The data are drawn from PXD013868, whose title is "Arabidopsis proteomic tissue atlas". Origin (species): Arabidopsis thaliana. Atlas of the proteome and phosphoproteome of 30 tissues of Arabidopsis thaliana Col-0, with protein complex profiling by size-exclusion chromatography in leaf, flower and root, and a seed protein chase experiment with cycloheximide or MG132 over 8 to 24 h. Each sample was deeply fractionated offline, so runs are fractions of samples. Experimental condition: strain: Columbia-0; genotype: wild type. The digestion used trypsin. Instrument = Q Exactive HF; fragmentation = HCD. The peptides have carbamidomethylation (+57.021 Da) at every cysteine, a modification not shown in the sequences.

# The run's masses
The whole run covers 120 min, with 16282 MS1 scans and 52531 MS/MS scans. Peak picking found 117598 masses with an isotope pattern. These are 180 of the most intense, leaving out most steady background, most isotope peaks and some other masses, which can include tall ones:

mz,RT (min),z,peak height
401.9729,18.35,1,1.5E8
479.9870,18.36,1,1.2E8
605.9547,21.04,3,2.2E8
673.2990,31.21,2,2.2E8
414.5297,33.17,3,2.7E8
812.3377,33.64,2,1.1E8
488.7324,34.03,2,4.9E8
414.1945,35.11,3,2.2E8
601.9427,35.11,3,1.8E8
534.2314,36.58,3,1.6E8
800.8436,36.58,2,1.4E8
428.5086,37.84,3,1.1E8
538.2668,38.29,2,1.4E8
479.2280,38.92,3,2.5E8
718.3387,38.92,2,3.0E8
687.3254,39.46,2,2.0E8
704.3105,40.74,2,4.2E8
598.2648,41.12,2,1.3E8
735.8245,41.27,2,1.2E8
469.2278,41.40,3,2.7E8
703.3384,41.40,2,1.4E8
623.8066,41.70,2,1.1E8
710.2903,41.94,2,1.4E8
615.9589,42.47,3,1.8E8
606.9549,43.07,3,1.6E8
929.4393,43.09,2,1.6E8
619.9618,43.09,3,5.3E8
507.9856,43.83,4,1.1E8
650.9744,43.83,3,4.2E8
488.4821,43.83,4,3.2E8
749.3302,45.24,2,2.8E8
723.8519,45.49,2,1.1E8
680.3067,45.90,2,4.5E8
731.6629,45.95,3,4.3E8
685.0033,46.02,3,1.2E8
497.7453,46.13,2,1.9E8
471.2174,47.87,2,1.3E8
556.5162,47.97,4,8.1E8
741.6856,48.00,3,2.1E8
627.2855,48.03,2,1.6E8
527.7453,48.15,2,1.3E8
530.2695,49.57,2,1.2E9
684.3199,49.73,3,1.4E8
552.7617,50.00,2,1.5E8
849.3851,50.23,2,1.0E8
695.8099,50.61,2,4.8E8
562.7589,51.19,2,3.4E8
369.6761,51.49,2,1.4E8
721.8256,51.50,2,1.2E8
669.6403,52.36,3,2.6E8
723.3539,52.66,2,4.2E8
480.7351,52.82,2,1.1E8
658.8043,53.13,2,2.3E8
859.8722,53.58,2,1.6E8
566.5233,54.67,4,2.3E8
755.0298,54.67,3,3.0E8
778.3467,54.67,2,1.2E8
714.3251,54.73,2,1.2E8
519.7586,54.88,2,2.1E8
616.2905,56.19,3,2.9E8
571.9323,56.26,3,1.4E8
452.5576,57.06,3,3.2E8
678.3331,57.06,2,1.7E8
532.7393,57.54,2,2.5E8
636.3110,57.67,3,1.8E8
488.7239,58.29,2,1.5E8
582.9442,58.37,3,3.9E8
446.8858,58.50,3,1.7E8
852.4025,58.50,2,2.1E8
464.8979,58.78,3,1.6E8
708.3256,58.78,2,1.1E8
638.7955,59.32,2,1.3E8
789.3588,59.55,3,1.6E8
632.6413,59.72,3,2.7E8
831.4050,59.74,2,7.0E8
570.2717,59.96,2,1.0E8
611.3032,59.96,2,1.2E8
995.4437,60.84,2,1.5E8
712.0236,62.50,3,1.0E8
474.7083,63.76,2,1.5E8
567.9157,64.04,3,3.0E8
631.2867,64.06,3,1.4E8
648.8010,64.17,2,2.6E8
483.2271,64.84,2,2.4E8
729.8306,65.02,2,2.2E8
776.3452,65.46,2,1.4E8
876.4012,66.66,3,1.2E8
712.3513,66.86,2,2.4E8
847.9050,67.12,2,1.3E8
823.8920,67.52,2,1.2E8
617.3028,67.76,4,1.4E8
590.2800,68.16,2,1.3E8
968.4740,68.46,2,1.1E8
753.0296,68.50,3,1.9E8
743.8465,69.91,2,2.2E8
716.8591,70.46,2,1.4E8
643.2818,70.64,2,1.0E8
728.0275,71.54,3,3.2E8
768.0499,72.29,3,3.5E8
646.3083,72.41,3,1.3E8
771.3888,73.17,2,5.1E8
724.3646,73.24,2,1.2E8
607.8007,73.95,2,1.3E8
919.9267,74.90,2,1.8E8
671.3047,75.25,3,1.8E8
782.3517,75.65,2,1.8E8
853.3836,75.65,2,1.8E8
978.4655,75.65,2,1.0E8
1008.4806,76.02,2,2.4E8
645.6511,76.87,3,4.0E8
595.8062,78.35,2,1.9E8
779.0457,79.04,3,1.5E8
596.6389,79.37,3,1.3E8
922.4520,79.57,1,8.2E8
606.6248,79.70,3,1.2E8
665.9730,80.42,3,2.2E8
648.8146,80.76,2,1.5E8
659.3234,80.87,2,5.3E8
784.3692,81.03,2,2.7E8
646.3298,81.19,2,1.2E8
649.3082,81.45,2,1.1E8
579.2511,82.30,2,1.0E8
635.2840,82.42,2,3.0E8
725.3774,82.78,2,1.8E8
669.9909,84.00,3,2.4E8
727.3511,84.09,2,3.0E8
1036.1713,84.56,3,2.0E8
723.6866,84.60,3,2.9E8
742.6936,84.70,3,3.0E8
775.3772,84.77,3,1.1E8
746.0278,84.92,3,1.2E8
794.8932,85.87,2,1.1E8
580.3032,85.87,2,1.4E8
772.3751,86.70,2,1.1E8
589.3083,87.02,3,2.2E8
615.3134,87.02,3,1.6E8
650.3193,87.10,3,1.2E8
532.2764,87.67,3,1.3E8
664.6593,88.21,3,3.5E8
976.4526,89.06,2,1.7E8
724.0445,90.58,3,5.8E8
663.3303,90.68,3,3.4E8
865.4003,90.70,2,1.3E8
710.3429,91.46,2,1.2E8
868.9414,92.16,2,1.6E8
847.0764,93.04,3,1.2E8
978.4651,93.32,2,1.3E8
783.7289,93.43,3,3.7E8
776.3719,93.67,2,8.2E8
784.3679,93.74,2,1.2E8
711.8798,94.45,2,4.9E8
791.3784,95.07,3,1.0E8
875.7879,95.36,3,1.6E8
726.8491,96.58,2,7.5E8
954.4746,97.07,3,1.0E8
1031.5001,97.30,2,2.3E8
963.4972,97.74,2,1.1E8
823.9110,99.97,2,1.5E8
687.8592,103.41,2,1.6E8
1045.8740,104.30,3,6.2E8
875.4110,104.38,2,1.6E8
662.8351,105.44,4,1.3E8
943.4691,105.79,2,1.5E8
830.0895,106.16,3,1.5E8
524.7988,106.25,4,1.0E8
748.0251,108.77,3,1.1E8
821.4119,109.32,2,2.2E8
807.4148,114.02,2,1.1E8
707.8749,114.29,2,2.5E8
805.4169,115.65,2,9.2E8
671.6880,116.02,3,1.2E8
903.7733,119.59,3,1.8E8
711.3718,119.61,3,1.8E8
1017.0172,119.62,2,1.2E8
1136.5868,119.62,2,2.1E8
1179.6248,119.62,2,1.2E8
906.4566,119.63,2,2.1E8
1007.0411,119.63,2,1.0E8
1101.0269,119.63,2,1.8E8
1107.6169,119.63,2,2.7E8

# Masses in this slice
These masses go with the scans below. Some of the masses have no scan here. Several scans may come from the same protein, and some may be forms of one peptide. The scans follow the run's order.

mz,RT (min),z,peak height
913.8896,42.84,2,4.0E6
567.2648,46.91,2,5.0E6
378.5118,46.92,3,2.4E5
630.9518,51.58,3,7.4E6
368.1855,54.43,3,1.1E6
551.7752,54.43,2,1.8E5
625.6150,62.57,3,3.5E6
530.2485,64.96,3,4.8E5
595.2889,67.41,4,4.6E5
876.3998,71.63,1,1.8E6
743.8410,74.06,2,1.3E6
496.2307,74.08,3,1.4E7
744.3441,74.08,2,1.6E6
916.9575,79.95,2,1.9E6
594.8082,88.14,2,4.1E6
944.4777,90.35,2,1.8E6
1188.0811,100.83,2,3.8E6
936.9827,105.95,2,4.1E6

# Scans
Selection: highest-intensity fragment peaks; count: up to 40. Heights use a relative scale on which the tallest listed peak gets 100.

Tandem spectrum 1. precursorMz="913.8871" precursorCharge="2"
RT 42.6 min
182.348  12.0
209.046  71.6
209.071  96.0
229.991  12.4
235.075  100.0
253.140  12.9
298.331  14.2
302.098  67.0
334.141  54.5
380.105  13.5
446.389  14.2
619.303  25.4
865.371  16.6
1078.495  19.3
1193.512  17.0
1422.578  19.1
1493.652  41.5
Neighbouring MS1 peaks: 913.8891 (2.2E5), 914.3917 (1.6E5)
Peak annotations:
| m/z | ion |
|---|---|
| 619.303 | y5 |
| 1078.495 | y10 |
| 1193.512 | y11 +D |
| 1422.578 | y13 +DN |
| 1493.652 | y14 +A |
| 235.075 | b2 +SM[+15.9949] |
| 334.141 | b3 +V |
Sequence: SM[+15.9949]VADNDSGESVESEVR, probability 90%
Protein: Probable prolyl 4-hydroxylase 7 (P4H7, Q8L970)

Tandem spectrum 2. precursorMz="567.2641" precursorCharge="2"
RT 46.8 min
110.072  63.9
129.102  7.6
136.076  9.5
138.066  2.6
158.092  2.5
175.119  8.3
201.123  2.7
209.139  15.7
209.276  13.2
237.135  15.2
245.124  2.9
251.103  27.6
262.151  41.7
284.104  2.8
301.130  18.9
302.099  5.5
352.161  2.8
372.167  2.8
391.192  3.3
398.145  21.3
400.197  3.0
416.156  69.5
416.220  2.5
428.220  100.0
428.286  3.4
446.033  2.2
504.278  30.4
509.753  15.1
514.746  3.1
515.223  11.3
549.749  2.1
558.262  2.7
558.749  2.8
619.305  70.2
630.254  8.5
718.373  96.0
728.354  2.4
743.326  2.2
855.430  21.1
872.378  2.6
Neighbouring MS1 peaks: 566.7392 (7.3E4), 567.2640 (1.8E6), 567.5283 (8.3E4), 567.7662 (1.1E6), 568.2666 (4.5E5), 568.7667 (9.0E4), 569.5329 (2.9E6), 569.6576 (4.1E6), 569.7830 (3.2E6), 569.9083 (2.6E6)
Peak annotations:
| m/z | ion |
|---|---|
| 175.119 | y1 +R |
| 262.151 | y2 +S |
| 391.192 | y3 +E |
| 504.278 | y4 +L |
| 619.305 | y5 +D |
| 718.373 | y6 +V |
| 855.430 | y7 +H |
| 428.220 | y7^2 |
| 509.753 | y8^2 +Y |
| 416.156 | b3 +DYH |
| 515.223 | b4 +V |
| 630.254 | b5 +D |
| 372.167 | b6^2 +L |
| 872.378 | b7 +E |
| 158.092 | y1-NH3 |
| 245.124 | y2-NH3 |
| 398.145 | b3-H2O |
| 251.103 | a2 |
| 558.262 | parent-H2O^2 |
| 558.749 | parent-NH3^2 |
| 209.139 | HV-CO internal |
| 237.135 | HV internal |
| 301.130 | YH internal |
| 352.161 | HVD internal |
| 400.197 | YHV internal |
| 110.072 | imm(H) |
| 136.076 | imm(Y) |
Sequence: DYHVDLESR, probability 99%
Protein: U1-type domain-containing protein (C24_LOCUS11720, A0A5S9XA42)

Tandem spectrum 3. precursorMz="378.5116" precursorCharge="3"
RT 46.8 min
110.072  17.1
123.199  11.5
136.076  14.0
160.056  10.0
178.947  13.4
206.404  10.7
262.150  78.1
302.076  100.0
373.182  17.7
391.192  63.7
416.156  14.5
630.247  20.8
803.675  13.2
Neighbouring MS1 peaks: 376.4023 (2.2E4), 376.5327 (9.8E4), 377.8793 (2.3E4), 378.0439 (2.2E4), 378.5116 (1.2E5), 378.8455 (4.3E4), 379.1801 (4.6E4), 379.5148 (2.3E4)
Same neutral mass as scan 2, at another charge and at about the same time. The peaks in common include scan 2's b3, b5, y2 and y3.
Peak annotations:
| m/z | ion |
|---|---|
| 262.150 | y2 +SR |
| 391.192 | y3 +E |
| 416.156 | b3 +DYH |
| 630.247 | b5 +VD |
| 373.182 | y3-H2O |
| 110.072 | imm(H) |
| 136.076 | imm(Y) |
Sequence: DYHVDLESR, probability 99%
Protein: U1-type domain-containing protein (C24_LOCUS11720, A0A5S9XA42)

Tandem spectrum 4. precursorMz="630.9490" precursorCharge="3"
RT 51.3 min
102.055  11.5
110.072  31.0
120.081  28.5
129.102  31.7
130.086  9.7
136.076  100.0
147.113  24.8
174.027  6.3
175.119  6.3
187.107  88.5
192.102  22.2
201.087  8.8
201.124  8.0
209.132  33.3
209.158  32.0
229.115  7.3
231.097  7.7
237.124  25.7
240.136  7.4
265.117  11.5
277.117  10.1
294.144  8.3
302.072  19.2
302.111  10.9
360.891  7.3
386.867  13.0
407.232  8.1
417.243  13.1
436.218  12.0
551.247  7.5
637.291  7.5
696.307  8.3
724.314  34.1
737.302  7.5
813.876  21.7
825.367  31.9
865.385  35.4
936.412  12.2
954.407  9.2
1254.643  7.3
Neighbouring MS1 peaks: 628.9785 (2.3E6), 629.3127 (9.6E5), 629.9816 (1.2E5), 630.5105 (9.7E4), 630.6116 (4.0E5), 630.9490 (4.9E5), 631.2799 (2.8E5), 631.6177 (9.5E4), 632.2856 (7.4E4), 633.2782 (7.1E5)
Peak annotations:
| m/z | ion |
|---|---|
| 147.113 | y1 +K |
| 294.144 | y2 +M[+15.9949] |
| 407.232 | y3 +L |
| 637.291 | y5 +DD |
| 724.314 | y6 +S |
| 825.367 | y7 +T |
| 954.407 | y8 +E |
| 865.385 | b7 |
| 936.412 | b8 +A |
| 129.102 | y1-H2O |
| 130.086 | y1-NH3 |
| 277.117 | y2-NH3 |
| 240.136 | b2-NH3 |
| 120.081 | b2-H2O^2 |
| 201.087 | AE internal |
| 231.097 | ET internal |
| 102.055 | imm(E) |
| 136.076 | imm(Y) |
Sequence: KQWGDSYAETSDDLM[+15.9949]K picked at isotope +1, probability 99%
Protein: Brefeldin A-inhibited guanine nucleotide-exchange protein 2 (BIG2, Q9LZX8)

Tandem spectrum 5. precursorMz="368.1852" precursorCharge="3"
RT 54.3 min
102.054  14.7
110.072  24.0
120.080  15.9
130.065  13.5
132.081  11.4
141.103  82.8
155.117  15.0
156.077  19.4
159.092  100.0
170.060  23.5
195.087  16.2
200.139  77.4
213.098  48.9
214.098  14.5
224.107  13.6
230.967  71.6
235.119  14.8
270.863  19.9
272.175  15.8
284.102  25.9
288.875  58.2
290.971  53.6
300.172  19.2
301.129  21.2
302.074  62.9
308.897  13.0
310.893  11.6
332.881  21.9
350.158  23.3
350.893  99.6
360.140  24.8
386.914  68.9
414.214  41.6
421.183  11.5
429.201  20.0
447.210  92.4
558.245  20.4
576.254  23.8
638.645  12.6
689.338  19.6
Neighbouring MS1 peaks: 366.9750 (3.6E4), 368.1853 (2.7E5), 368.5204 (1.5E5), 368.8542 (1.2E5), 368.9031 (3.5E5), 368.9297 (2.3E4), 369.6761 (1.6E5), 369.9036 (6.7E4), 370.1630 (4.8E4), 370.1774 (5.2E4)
Peak annotations:
| m/z | ion |
|---|---|
| 156.077 | y1 +H |
| 213.098 | y2 +G |
| 350.158 | y3 +H |
| 447.210 | y4 +P |
| 224.107 | y4^2 |
| 576.254 | y5 +E |
| 689.338 | y6 +I |
| 300.172 | b2 +IW |
| 414.214 | b3 +N |
| 195.087 | y2-H2O |
| 429.201 | y4-H2O |
| 558.245 | y5-H2O |
| 272.175 | a2 |
| 421.183 | EPHG internal |
| 102.054 | imm(E) |
| 110.072 | imm(H) |
| 159.092 | imm(W) |
Sequence: IWNIEPHGH, probability 99%
Protein: THO complex subunit 3 (THO3, Q9FKT5)

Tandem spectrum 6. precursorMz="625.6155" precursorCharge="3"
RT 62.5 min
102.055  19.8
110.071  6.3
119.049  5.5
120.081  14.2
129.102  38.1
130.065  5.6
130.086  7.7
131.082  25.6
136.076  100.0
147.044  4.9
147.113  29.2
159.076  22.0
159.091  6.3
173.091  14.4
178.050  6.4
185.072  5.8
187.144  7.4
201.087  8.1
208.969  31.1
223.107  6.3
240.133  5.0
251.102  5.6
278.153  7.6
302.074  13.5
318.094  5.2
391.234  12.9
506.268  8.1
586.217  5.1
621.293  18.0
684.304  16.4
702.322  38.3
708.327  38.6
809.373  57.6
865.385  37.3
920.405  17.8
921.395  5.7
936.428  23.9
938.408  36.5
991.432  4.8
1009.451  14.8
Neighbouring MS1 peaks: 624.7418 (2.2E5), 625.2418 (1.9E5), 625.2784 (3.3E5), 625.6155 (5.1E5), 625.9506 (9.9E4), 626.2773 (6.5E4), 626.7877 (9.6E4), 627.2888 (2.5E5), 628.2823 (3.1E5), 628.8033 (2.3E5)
Peak annotations:
| m/z | ion |
|---|---|
| 147.113 | y1 +K |
| 278.153 | y2 +M |
| 391.234 | y3 +L |
| 506.268 | y4 +D |
| 621.293 | y5 +D |
| 708.327 | y6 +S |
| 809.373 | y7 +T |
| 938.408 | y8 +E |
| 1009.451 | y9 +A |
| 702.322 | b6 |
| 865.385 | b7 +Y |
| 936.428 | b8 +A |
| 129.102 | y1-H2O |
| 130.086 | y1-NH3 |
| 920.405 | y8-H2O |
| 921.395 | y8-NH3 |
| 991.432 | y9-H2O |
| 240.133 | b2-NH3 |
| 120.081 | b2-H2O^2 |
| 684.304 | b6-H2O |
| 173.091 | AE-CO internal |
| 201.087 | AE internal |
| 223.107 | SY-CO internal |
| 251.102 | SY internal |
| 318.094 | SDD internal |
| 102.055 | imm(E) |
| 136.076 | imm(Y) |
| 159.091 | imm(W) |
Sequence: KQWGDSYAETSDDLMK picked at isotope +1, probability 99%
Protein: Brefeldin A-inhibited guanine nucleotide-exchange protein 2 (BIG2, Q9LZX8)

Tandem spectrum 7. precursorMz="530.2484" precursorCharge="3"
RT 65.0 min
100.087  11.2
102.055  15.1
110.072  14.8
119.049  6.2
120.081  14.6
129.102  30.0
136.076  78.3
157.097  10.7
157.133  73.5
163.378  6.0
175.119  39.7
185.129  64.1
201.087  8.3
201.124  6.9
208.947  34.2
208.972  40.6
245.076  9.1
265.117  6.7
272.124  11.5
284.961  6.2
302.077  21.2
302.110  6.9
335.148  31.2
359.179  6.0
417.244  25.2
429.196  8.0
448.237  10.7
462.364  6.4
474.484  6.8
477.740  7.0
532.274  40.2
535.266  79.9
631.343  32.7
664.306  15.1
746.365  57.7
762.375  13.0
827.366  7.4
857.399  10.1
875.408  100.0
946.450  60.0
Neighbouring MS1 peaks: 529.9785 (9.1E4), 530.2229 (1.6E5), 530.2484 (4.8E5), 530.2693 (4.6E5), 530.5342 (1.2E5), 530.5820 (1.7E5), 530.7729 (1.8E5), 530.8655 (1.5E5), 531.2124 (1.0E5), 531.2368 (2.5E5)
Peak annotations:
| m/z | ion |
|---|---|
| 175.119 | y1 +R |
| 335.148 | y2 +C |
| 448.237 | y3 +L |
| 535.266 | y4 +S |
| 664.306 | y5 +E |
| 827.366 | y6 +Y |
| 762.375 | b6 |
| 102.055 | imm(E) |
| 120.081 | imm(F) |
| 136.076 | imm(Y) |
Sequence: LKEEFDYESLCR, probability 99%
Protein: Kinesin-like protein KIN-UC (KINUC, Q9SV36)
Looks chimeric with: LAEDVDLER, 2+, precursor 530.27. Ions: b2 185.129, y3 417.244, b4 429.196, y4 532.274, y5 631.343, y6 746.365, y7 875.408, y8 946.450

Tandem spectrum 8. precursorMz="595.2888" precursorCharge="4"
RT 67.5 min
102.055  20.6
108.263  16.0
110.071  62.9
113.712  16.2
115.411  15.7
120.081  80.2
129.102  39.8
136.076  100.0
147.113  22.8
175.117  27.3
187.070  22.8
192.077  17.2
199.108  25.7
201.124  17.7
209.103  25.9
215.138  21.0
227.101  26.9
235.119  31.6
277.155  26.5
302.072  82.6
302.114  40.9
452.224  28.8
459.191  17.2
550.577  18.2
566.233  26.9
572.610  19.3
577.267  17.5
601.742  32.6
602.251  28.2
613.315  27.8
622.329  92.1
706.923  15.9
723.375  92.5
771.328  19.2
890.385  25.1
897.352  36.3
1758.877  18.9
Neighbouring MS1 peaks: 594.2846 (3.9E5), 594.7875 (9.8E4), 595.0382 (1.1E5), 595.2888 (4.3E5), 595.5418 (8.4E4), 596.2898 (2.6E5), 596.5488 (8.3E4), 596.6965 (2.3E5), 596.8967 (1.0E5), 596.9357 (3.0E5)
Peak annotations:
| m/z | ion |
|---|---|
| 175.117 | y1 +R |
| 452.224 | y3 +NY |
| 622.329 | y5 +GI |
| 723.375 | y6 +T |
| 1758.877 | y15 |
| 209.103 | b2 +AH |
| 897.352 | b8 |
| 566.233 | b10^2 +PH |
| 187.070 | AD internal |
| 199.108 | PE-CO internal |
| 215.138 | IT internal |
| 227.101 | PE internal |
| 235.119 | PH internal |
| 102.055 | imm(E) |
| 110.071 | imm(H) |
| 136.076 | imm(Y) |
Sequence: AHADSHYDPHALPEITGINYR picked at isotope +1, probability 99%
Protein: RIC1 C-terminal alpha solenoid region domain-containing protein (C24_LOCUS16402, A0A5S9XMS9)

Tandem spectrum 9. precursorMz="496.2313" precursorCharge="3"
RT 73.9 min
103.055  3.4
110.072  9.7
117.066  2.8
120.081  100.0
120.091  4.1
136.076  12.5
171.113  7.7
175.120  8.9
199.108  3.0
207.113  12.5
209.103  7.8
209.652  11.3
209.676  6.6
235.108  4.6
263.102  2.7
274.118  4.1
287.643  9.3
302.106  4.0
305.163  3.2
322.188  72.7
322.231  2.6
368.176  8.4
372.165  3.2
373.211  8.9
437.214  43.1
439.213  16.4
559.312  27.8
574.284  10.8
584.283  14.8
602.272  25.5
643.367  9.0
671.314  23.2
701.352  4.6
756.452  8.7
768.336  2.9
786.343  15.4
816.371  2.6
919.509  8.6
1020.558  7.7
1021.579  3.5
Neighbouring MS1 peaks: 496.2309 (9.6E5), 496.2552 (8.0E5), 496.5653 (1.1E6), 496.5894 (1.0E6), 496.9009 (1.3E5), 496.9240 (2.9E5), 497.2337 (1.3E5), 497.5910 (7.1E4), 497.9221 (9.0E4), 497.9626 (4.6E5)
Peak annotations:
| m/z | ion |
|---|---|
| 175.120 | y1 +R |
| 322.188 | y2 +F |
| 437.214 | y3 +D |
| 584.283 | y4 +F |
| 671.314 | y5 +S |
| 786.343 | y6 +D |
| 368.176 | b3 +VMH |
| 439.213 | b4 +A |
| 602.272 | b5 +Y |
| 701.352 | b6 +V |
| 816.371 | b7 +D |
| 305.163 | y2-NH3 |
| 768.336 | y6-H2O |
| 574.284 | a5 |
| 207.113 | AY-CO internal |
| 209.103 | HA internal |
| 235.108 | AY internal |
| 263.102 | FD internal |
| 372.165 | HAY internal |
| 110.072 | imm(H) |
| 120.081 | imm(F) |
| 136.076 | imm(Y) |
Sequence: VMHAYVDSFDFR, probability 99%
Protein: Brefeldin A-inhibited guanine nucleotide-exchange protein 2 (BIG2, Q9LZX8)

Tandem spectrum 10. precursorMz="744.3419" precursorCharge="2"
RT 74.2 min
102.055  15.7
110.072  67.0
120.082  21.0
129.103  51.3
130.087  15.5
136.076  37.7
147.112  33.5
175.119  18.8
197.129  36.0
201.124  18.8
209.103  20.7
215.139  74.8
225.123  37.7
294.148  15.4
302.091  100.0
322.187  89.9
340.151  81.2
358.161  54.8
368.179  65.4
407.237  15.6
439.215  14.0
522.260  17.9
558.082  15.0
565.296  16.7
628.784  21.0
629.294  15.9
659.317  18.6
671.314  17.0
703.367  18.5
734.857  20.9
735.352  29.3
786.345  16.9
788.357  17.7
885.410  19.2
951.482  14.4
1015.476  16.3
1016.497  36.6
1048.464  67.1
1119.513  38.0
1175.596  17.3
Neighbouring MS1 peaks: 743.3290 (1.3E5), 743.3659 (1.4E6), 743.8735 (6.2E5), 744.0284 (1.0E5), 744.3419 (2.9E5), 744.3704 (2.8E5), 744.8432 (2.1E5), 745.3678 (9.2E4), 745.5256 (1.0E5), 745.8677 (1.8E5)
Peak annotations:
| m/z | ion |
|---|---|
| 175.119 | y1 +R |
| 322.187 | y2 +F |
| 671.314 | y5 +SFD |
| 786.345 | y6 +D |
| 885.410 | y7 +V |
| 1048.464 | y8 +Y |
| 1119.513 | y9 +A |
| 628.784 | y10^2 +H |
| 368.179 | b3 +VMH |
| 439.215 | b4 +A |
| 110.072 | imm(H) |
| 120.082 | imm(F) |
| 136.076 | imm(Y) |
Sequence: VMHAYVDSFDFR picked at isotope +1, probability 99%
Protein: Brefeldin A-inhibited guanine nucleotide-exchange protein 2 (BIG2, Q9LZX8)

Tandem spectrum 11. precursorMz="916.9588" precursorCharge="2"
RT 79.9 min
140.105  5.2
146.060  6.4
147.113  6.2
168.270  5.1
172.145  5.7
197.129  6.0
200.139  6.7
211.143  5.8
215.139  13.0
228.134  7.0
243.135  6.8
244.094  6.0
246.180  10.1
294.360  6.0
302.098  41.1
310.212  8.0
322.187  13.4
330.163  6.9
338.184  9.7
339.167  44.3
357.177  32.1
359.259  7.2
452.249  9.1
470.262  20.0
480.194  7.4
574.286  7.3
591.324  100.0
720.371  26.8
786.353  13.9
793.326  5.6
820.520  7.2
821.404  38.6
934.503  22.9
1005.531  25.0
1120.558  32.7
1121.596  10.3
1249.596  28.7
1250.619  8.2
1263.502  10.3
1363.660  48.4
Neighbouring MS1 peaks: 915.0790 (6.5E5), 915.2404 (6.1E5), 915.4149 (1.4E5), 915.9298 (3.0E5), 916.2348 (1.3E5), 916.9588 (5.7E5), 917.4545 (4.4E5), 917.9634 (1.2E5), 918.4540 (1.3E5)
Peak annotations:
| m/z | ion |
|---|---|
| 338.184 | y2 +YR |
| 591.324 | y5 +PGV |
| 720.371 | y6 +E |
| 821.404 | y7 +T |
| 934.503 | y8 +L |
| 1005.531 | y9 +A |
| 1120.558 | y10 +D |
| 1249.596 | y11 +E |
| 1363.660 | y12 +N |
| 243.135 | b2 +EL |
| 357.177 | b3 +N |
| 470.262 | b4 +L |
| 339.167 | b3-H2O |
| 452.249 | b4-H2O |
| 215.139 | a2 |
| 200.139 | LN-CO internal |
| 228.134 | LN internal |
| 244.094 | NE internal |
Sequence: ELNLNEDALTEPGVYR, probability 99%
Protein: non-specific serine/threonine protein kinase (At3g09010, Q8LF75)

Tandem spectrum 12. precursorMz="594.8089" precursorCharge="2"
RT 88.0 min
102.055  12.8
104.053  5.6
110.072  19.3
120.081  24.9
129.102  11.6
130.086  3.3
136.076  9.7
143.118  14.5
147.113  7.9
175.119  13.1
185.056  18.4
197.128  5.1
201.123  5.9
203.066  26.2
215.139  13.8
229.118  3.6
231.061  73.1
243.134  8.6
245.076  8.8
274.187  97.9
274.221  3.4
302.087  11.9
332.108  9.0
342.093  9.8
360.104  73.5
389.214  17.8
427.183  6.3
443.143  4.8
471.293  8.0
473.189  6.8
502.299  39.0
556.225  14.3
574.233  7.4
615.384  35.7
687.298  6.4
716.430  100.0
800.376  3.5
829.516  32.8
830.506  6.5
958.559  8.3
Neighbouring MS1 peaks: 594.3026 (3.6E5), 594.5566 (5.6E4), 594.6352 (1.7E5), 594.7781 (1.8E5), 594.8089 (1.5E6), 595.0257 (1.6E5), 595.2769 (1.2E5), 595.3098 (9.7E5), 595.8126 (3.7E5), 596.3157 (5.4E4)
Peak annotations:
| m/z | ion |
|---|---|
| 175.119 | y1 +R |
| 274.187 | y2 +V |
| 389.214 | y3 +D |
| 502.299 | y4 +L |
| 615.384 | y5 +I |
| 716.430 | y6 +T |
| 829.516 | y7 +L |
| 958.559 | y8 +E |
| 231.061 | b2 +DD |
| 360.104 | b3 +E |
| 473.189 | b4 +L |
| 574.233 | b5 +T |
| 342.093 | b3-H2O |
| 556.225 | b5-H2O |
| 203.066 | a2 |
| 332.108 | a3 |
| 197.128 | LT-H2O internal |
| 201.123 | LD-CO internal |
| 215.139 | LT internal |
| 229.118 | LD internal |
| 243.134 | EL internal |
| 245.076 | DE internal |
| 102.055 | imm(E) |
Sequence: DDELTILDVR, probability 99%
Protein: THO complex subunit 3 (THO3, Q9FKT5)

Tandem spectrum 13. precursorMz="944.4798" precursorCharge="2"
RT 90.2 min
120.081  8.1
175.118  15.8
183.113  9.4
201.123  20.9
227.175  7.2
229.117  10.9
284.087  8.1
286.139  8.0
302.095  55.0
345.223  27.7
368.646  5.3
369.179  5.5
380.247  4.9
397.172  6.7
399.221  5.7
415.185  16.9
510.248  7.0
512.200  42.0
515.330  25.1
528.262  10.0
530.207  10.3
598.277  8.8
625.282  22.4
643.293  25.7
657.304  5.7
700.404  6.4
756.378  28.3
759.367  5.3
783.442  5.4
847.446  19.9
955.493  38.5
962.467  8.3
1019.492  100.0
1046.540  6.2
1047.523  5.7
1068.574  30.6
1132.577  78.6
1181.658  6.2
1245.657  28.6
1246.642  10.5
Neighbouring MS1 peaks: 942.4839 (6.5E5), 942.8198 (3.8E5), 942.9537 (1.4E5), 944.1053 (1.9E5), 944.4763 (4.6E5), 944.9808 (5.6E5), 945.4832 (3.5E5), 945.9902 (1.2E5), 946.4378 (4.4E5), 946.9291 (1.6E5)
Peak annotations:
| m/z | ion |
|---|---|
| 175.118 | y1 +R |
| 345.223 | y3 +GL |
| 515.330 | y5 +GL |
| 700.404 | y7 +GQ |
| 847.446 | y8 +M[+15.9949] |
| 962.467 | y9 +D |
| 1019.492 | y10 +G |
| 510.248 | y10^2 |
| 1132.577 | y11 +L |
| 1245.657 | y12 +L |
| 229.117 | b2 +EV |
| 415.185 | b4 +EG |
| 530.207 | b5 +D |
| 643.293 | b6 +L |
| 756.378 | b7 +L |
| 783.442 | y8-CH4SO |
| 955.493 | y10-CH4SO |
| 1068.574 | y11-CH4SO |
| 1181.658 | y12-CH4SO |
| 397.172 | b4-H2O |
| 512.200 | b5-H2O |
| 625.282 | b6-H2O |
| 201.123 | a2 |
| 227.175 | LL internal |
| 284.087 | EGD-H2O internal |
| 286.139 | VEG internal |
| 302.095 | EGD internal |
| 399.221 | GDLL internal |
Sequence: EVEGDLLLGDM[+15.9949]GQGLGLR, probability 98%
Protein: 18S rRNA (guanine-N(7))-methyltransferase RID2 (RID2, Q9LVD0)

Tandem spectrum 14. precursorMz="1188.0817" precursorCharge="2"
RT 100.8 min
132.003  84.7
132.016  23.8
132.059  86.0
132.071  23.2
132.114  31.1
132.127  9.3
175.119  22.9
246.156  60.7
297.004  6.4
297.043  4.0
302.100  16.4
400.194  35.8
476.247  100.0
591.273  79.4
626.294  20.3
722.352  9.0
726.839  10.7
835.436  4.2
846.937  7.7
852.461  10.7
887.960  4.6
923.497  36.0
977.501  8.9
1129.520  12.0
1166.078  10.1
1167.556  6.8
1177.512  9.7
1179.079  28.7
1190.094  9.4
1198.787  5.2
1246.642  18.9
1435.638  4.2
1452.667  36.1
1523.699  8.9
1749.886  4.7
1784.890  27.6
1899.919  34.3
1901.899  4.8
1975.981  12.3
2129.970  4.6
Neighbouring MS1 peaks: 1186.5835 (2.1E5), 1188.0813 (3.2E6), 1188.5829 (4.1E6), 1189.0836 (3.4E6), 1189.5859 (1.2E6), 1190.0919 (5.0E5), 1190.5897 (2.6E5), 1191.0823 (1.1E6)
Peak annotations:
| m/z | ion |
|---|---|
| 175.119 | y1 +R |
| 246.156 | y2 +A |
| 476.247 | y4 +TE |
| 591.273 | y5 +D |
| 1129.520 | y9 |
| 1452.667 | y12 +PPE |
| 726.839 | y12^2 |
| 1523.699 | y13 +A |
| 1749.886 | y15 +LL |
| 1975.981 | y17 +PE |
| 400.194 | b3 +[+42.0106]-SNR |
| 626.294 | b5 +PE |
| 852.461 | b7 +LL |
| 923.497 | b8 +A |
| 1246.642 | b11 +PPE |
| 835.436 | b14^2 +IFY |
| 1784.890 | b15 +D |
| 1899.919 | b16 +D |
| 1435.638 | y12-NH3 |
| 722.352 | b6-NH3 |
| 1179.079 | parent-H2O^2 |
Sequence: [+42.0106]-SNRPELLAPPEIFYDDTEAR, probability 99%
Protein: 18S rRNA (guanine-N(7))-methyltransferase RID2 (RID2, Q9LVD0)

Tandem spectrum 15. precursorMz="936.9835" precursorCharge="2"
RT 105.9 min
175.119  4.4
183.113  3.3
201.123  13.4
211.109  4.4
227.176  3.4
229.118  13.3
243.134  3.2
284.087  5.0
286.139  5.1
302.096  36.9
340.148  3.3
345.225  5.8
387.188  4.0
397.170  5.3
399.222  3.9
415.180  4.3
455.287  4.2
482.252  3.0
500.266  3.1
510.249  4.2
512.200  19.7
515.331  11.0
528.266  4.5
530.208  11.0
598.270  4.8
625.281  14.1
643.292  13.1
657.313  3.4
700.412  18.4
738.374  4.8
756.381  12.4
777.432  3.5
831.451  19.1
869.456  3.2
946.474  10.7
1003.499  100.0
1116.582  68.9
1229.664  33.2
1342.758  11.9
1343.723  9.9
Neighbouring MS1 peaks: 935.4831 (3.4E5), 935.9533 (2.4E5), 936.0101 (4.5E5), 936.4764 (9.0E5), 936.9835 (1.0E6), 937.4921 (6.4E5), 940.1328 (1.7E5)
Peak annotations:
| m/z | ion |
|---|---|
| 175.119 | y1 +R |
| 345.225 | y3 +GL |
| 515.331 | y5 +GL |
| 700.412 | y7 +GQ |
| 831.451 | y8 +M |
| 946.474 | y9 +D |
| 1003.499 | y10 +G |
| 1116.582 | y11 +L |
| 1229.664 | y12 +L |
| 1342.758 | y13 +L |
| 229.118 | b2 +EV |
| 415.180 | b4 +EG |
| 530.208 | b5 +D |
| 643.292 | b6 +L |
| 756.381 | b7 +L |
| 869.456 | b8 +L |
| 211.109 | b2-H2O |
| 340.148 | b3-H2O |
| 397.170 | b4-H2O |
| 512.200 | b5-H2O |
| 625.281 | b6-H2O |
| 738.374 | b7-H2O |
| 201.123 | a2 |
| 387.188 | a4 |
| 227.176 | LL internal |
| 284.087 | EGD-H2O internal |
| 286.139 | VEG internal |
| 302.096 | EGD internal |
| 399.222 | GDLL internal |
| 455.287 | DLLL internal |
Sequence: EVEGDLLLGDMGQGLGLR picked at isotope +1, probability 99%
Protein: 18S rRNA (guanine-N(7))-methyltransferase RID2 (RID2, Q9LVD0)

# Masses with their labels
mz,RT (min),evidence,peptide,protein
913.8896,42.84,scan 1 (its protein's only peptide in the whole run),SM[+15.9949]VADNDSGESVESEVR,P4H7 (rests on one peptide)
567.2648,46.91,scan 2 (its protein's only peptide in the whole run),DYHVDLESR,U1-type domain-containing protein (A0A5S9XA42) (rests on one peptide)
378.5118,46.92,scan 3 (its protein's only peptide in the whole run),DYHVDLESR,U1-type domain-containing protein (A0A5S9XA42) (rests on one peptide)
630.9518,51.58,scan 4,KQWGDSYAETSDDLM[+15.9949]K picked at isotope +1,BIG2
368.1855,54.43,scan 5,IWNIEPHGH,THO3
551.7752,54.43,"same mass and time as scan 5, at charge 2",IWNIEPHGH,THO3
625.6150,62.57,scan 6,KQWGDSYAETSDDLMK picked at isotope +1,BIG2
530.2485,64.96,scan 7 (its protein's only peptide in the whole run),LKEEFDYESLCR,KINUC (rests on one peptide)
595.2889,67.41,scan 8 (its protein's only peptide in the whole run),AHADSHYDPHALPEITGINYR picked at isotope +1,RIC1 C-terminal alpha solenoid region domain-containing protein (A0A5S9XMS9) (rests on one peptide)
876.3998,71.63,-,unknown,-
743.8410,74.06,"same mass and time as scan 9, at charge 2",VMHAYVDSFDFR,BIG2
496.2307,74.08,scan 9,VMHAYVDSFDFR,BIG2
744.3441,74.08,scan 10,VMHAYVDSFDFR picked at isotope +1,BIG2
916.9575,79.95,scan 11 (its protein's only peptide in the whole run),ELNLNEDALTEPGVYR,non-specific serine/threonine protein kinase (Q8LF75) (rests on one peptide)
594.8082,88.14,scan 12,DDELTILDVR,THO3
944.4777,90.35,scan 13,EVEGDLLLGDM[+15.9949]GQGLGLR,RID2
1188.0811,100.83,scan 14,[+42.0106]-SNRPELLAPPEIFYDDTEAR,RID2
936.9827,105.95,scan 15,EVEGDLLLGDMGQGLGLR picked at isotope +1,RID2

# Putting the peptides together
- Scans 4, 6, 9 and 10: 2 peptides of Brefeldin A-inhibited guanine nucleotide-exchange protein 2 (BIG2, Q9LZX8). These scans cover residues 681-692 and 832-847 of its 1793 residues.
- Scans 5 and 12: 2 peptides of THO complex subunit 3 (THO3, Q9FKT5). These scans cover residues 46-54 and 129-138 of its 315 residues.
- Scans 13, 14 and 15: 2 peptides of 18S rRNA (guanine-N(7))-methyltransferase RID2 (RID2, Q9LVD0). These scans cover residues 2-21 and 93-110 of its 289 residues.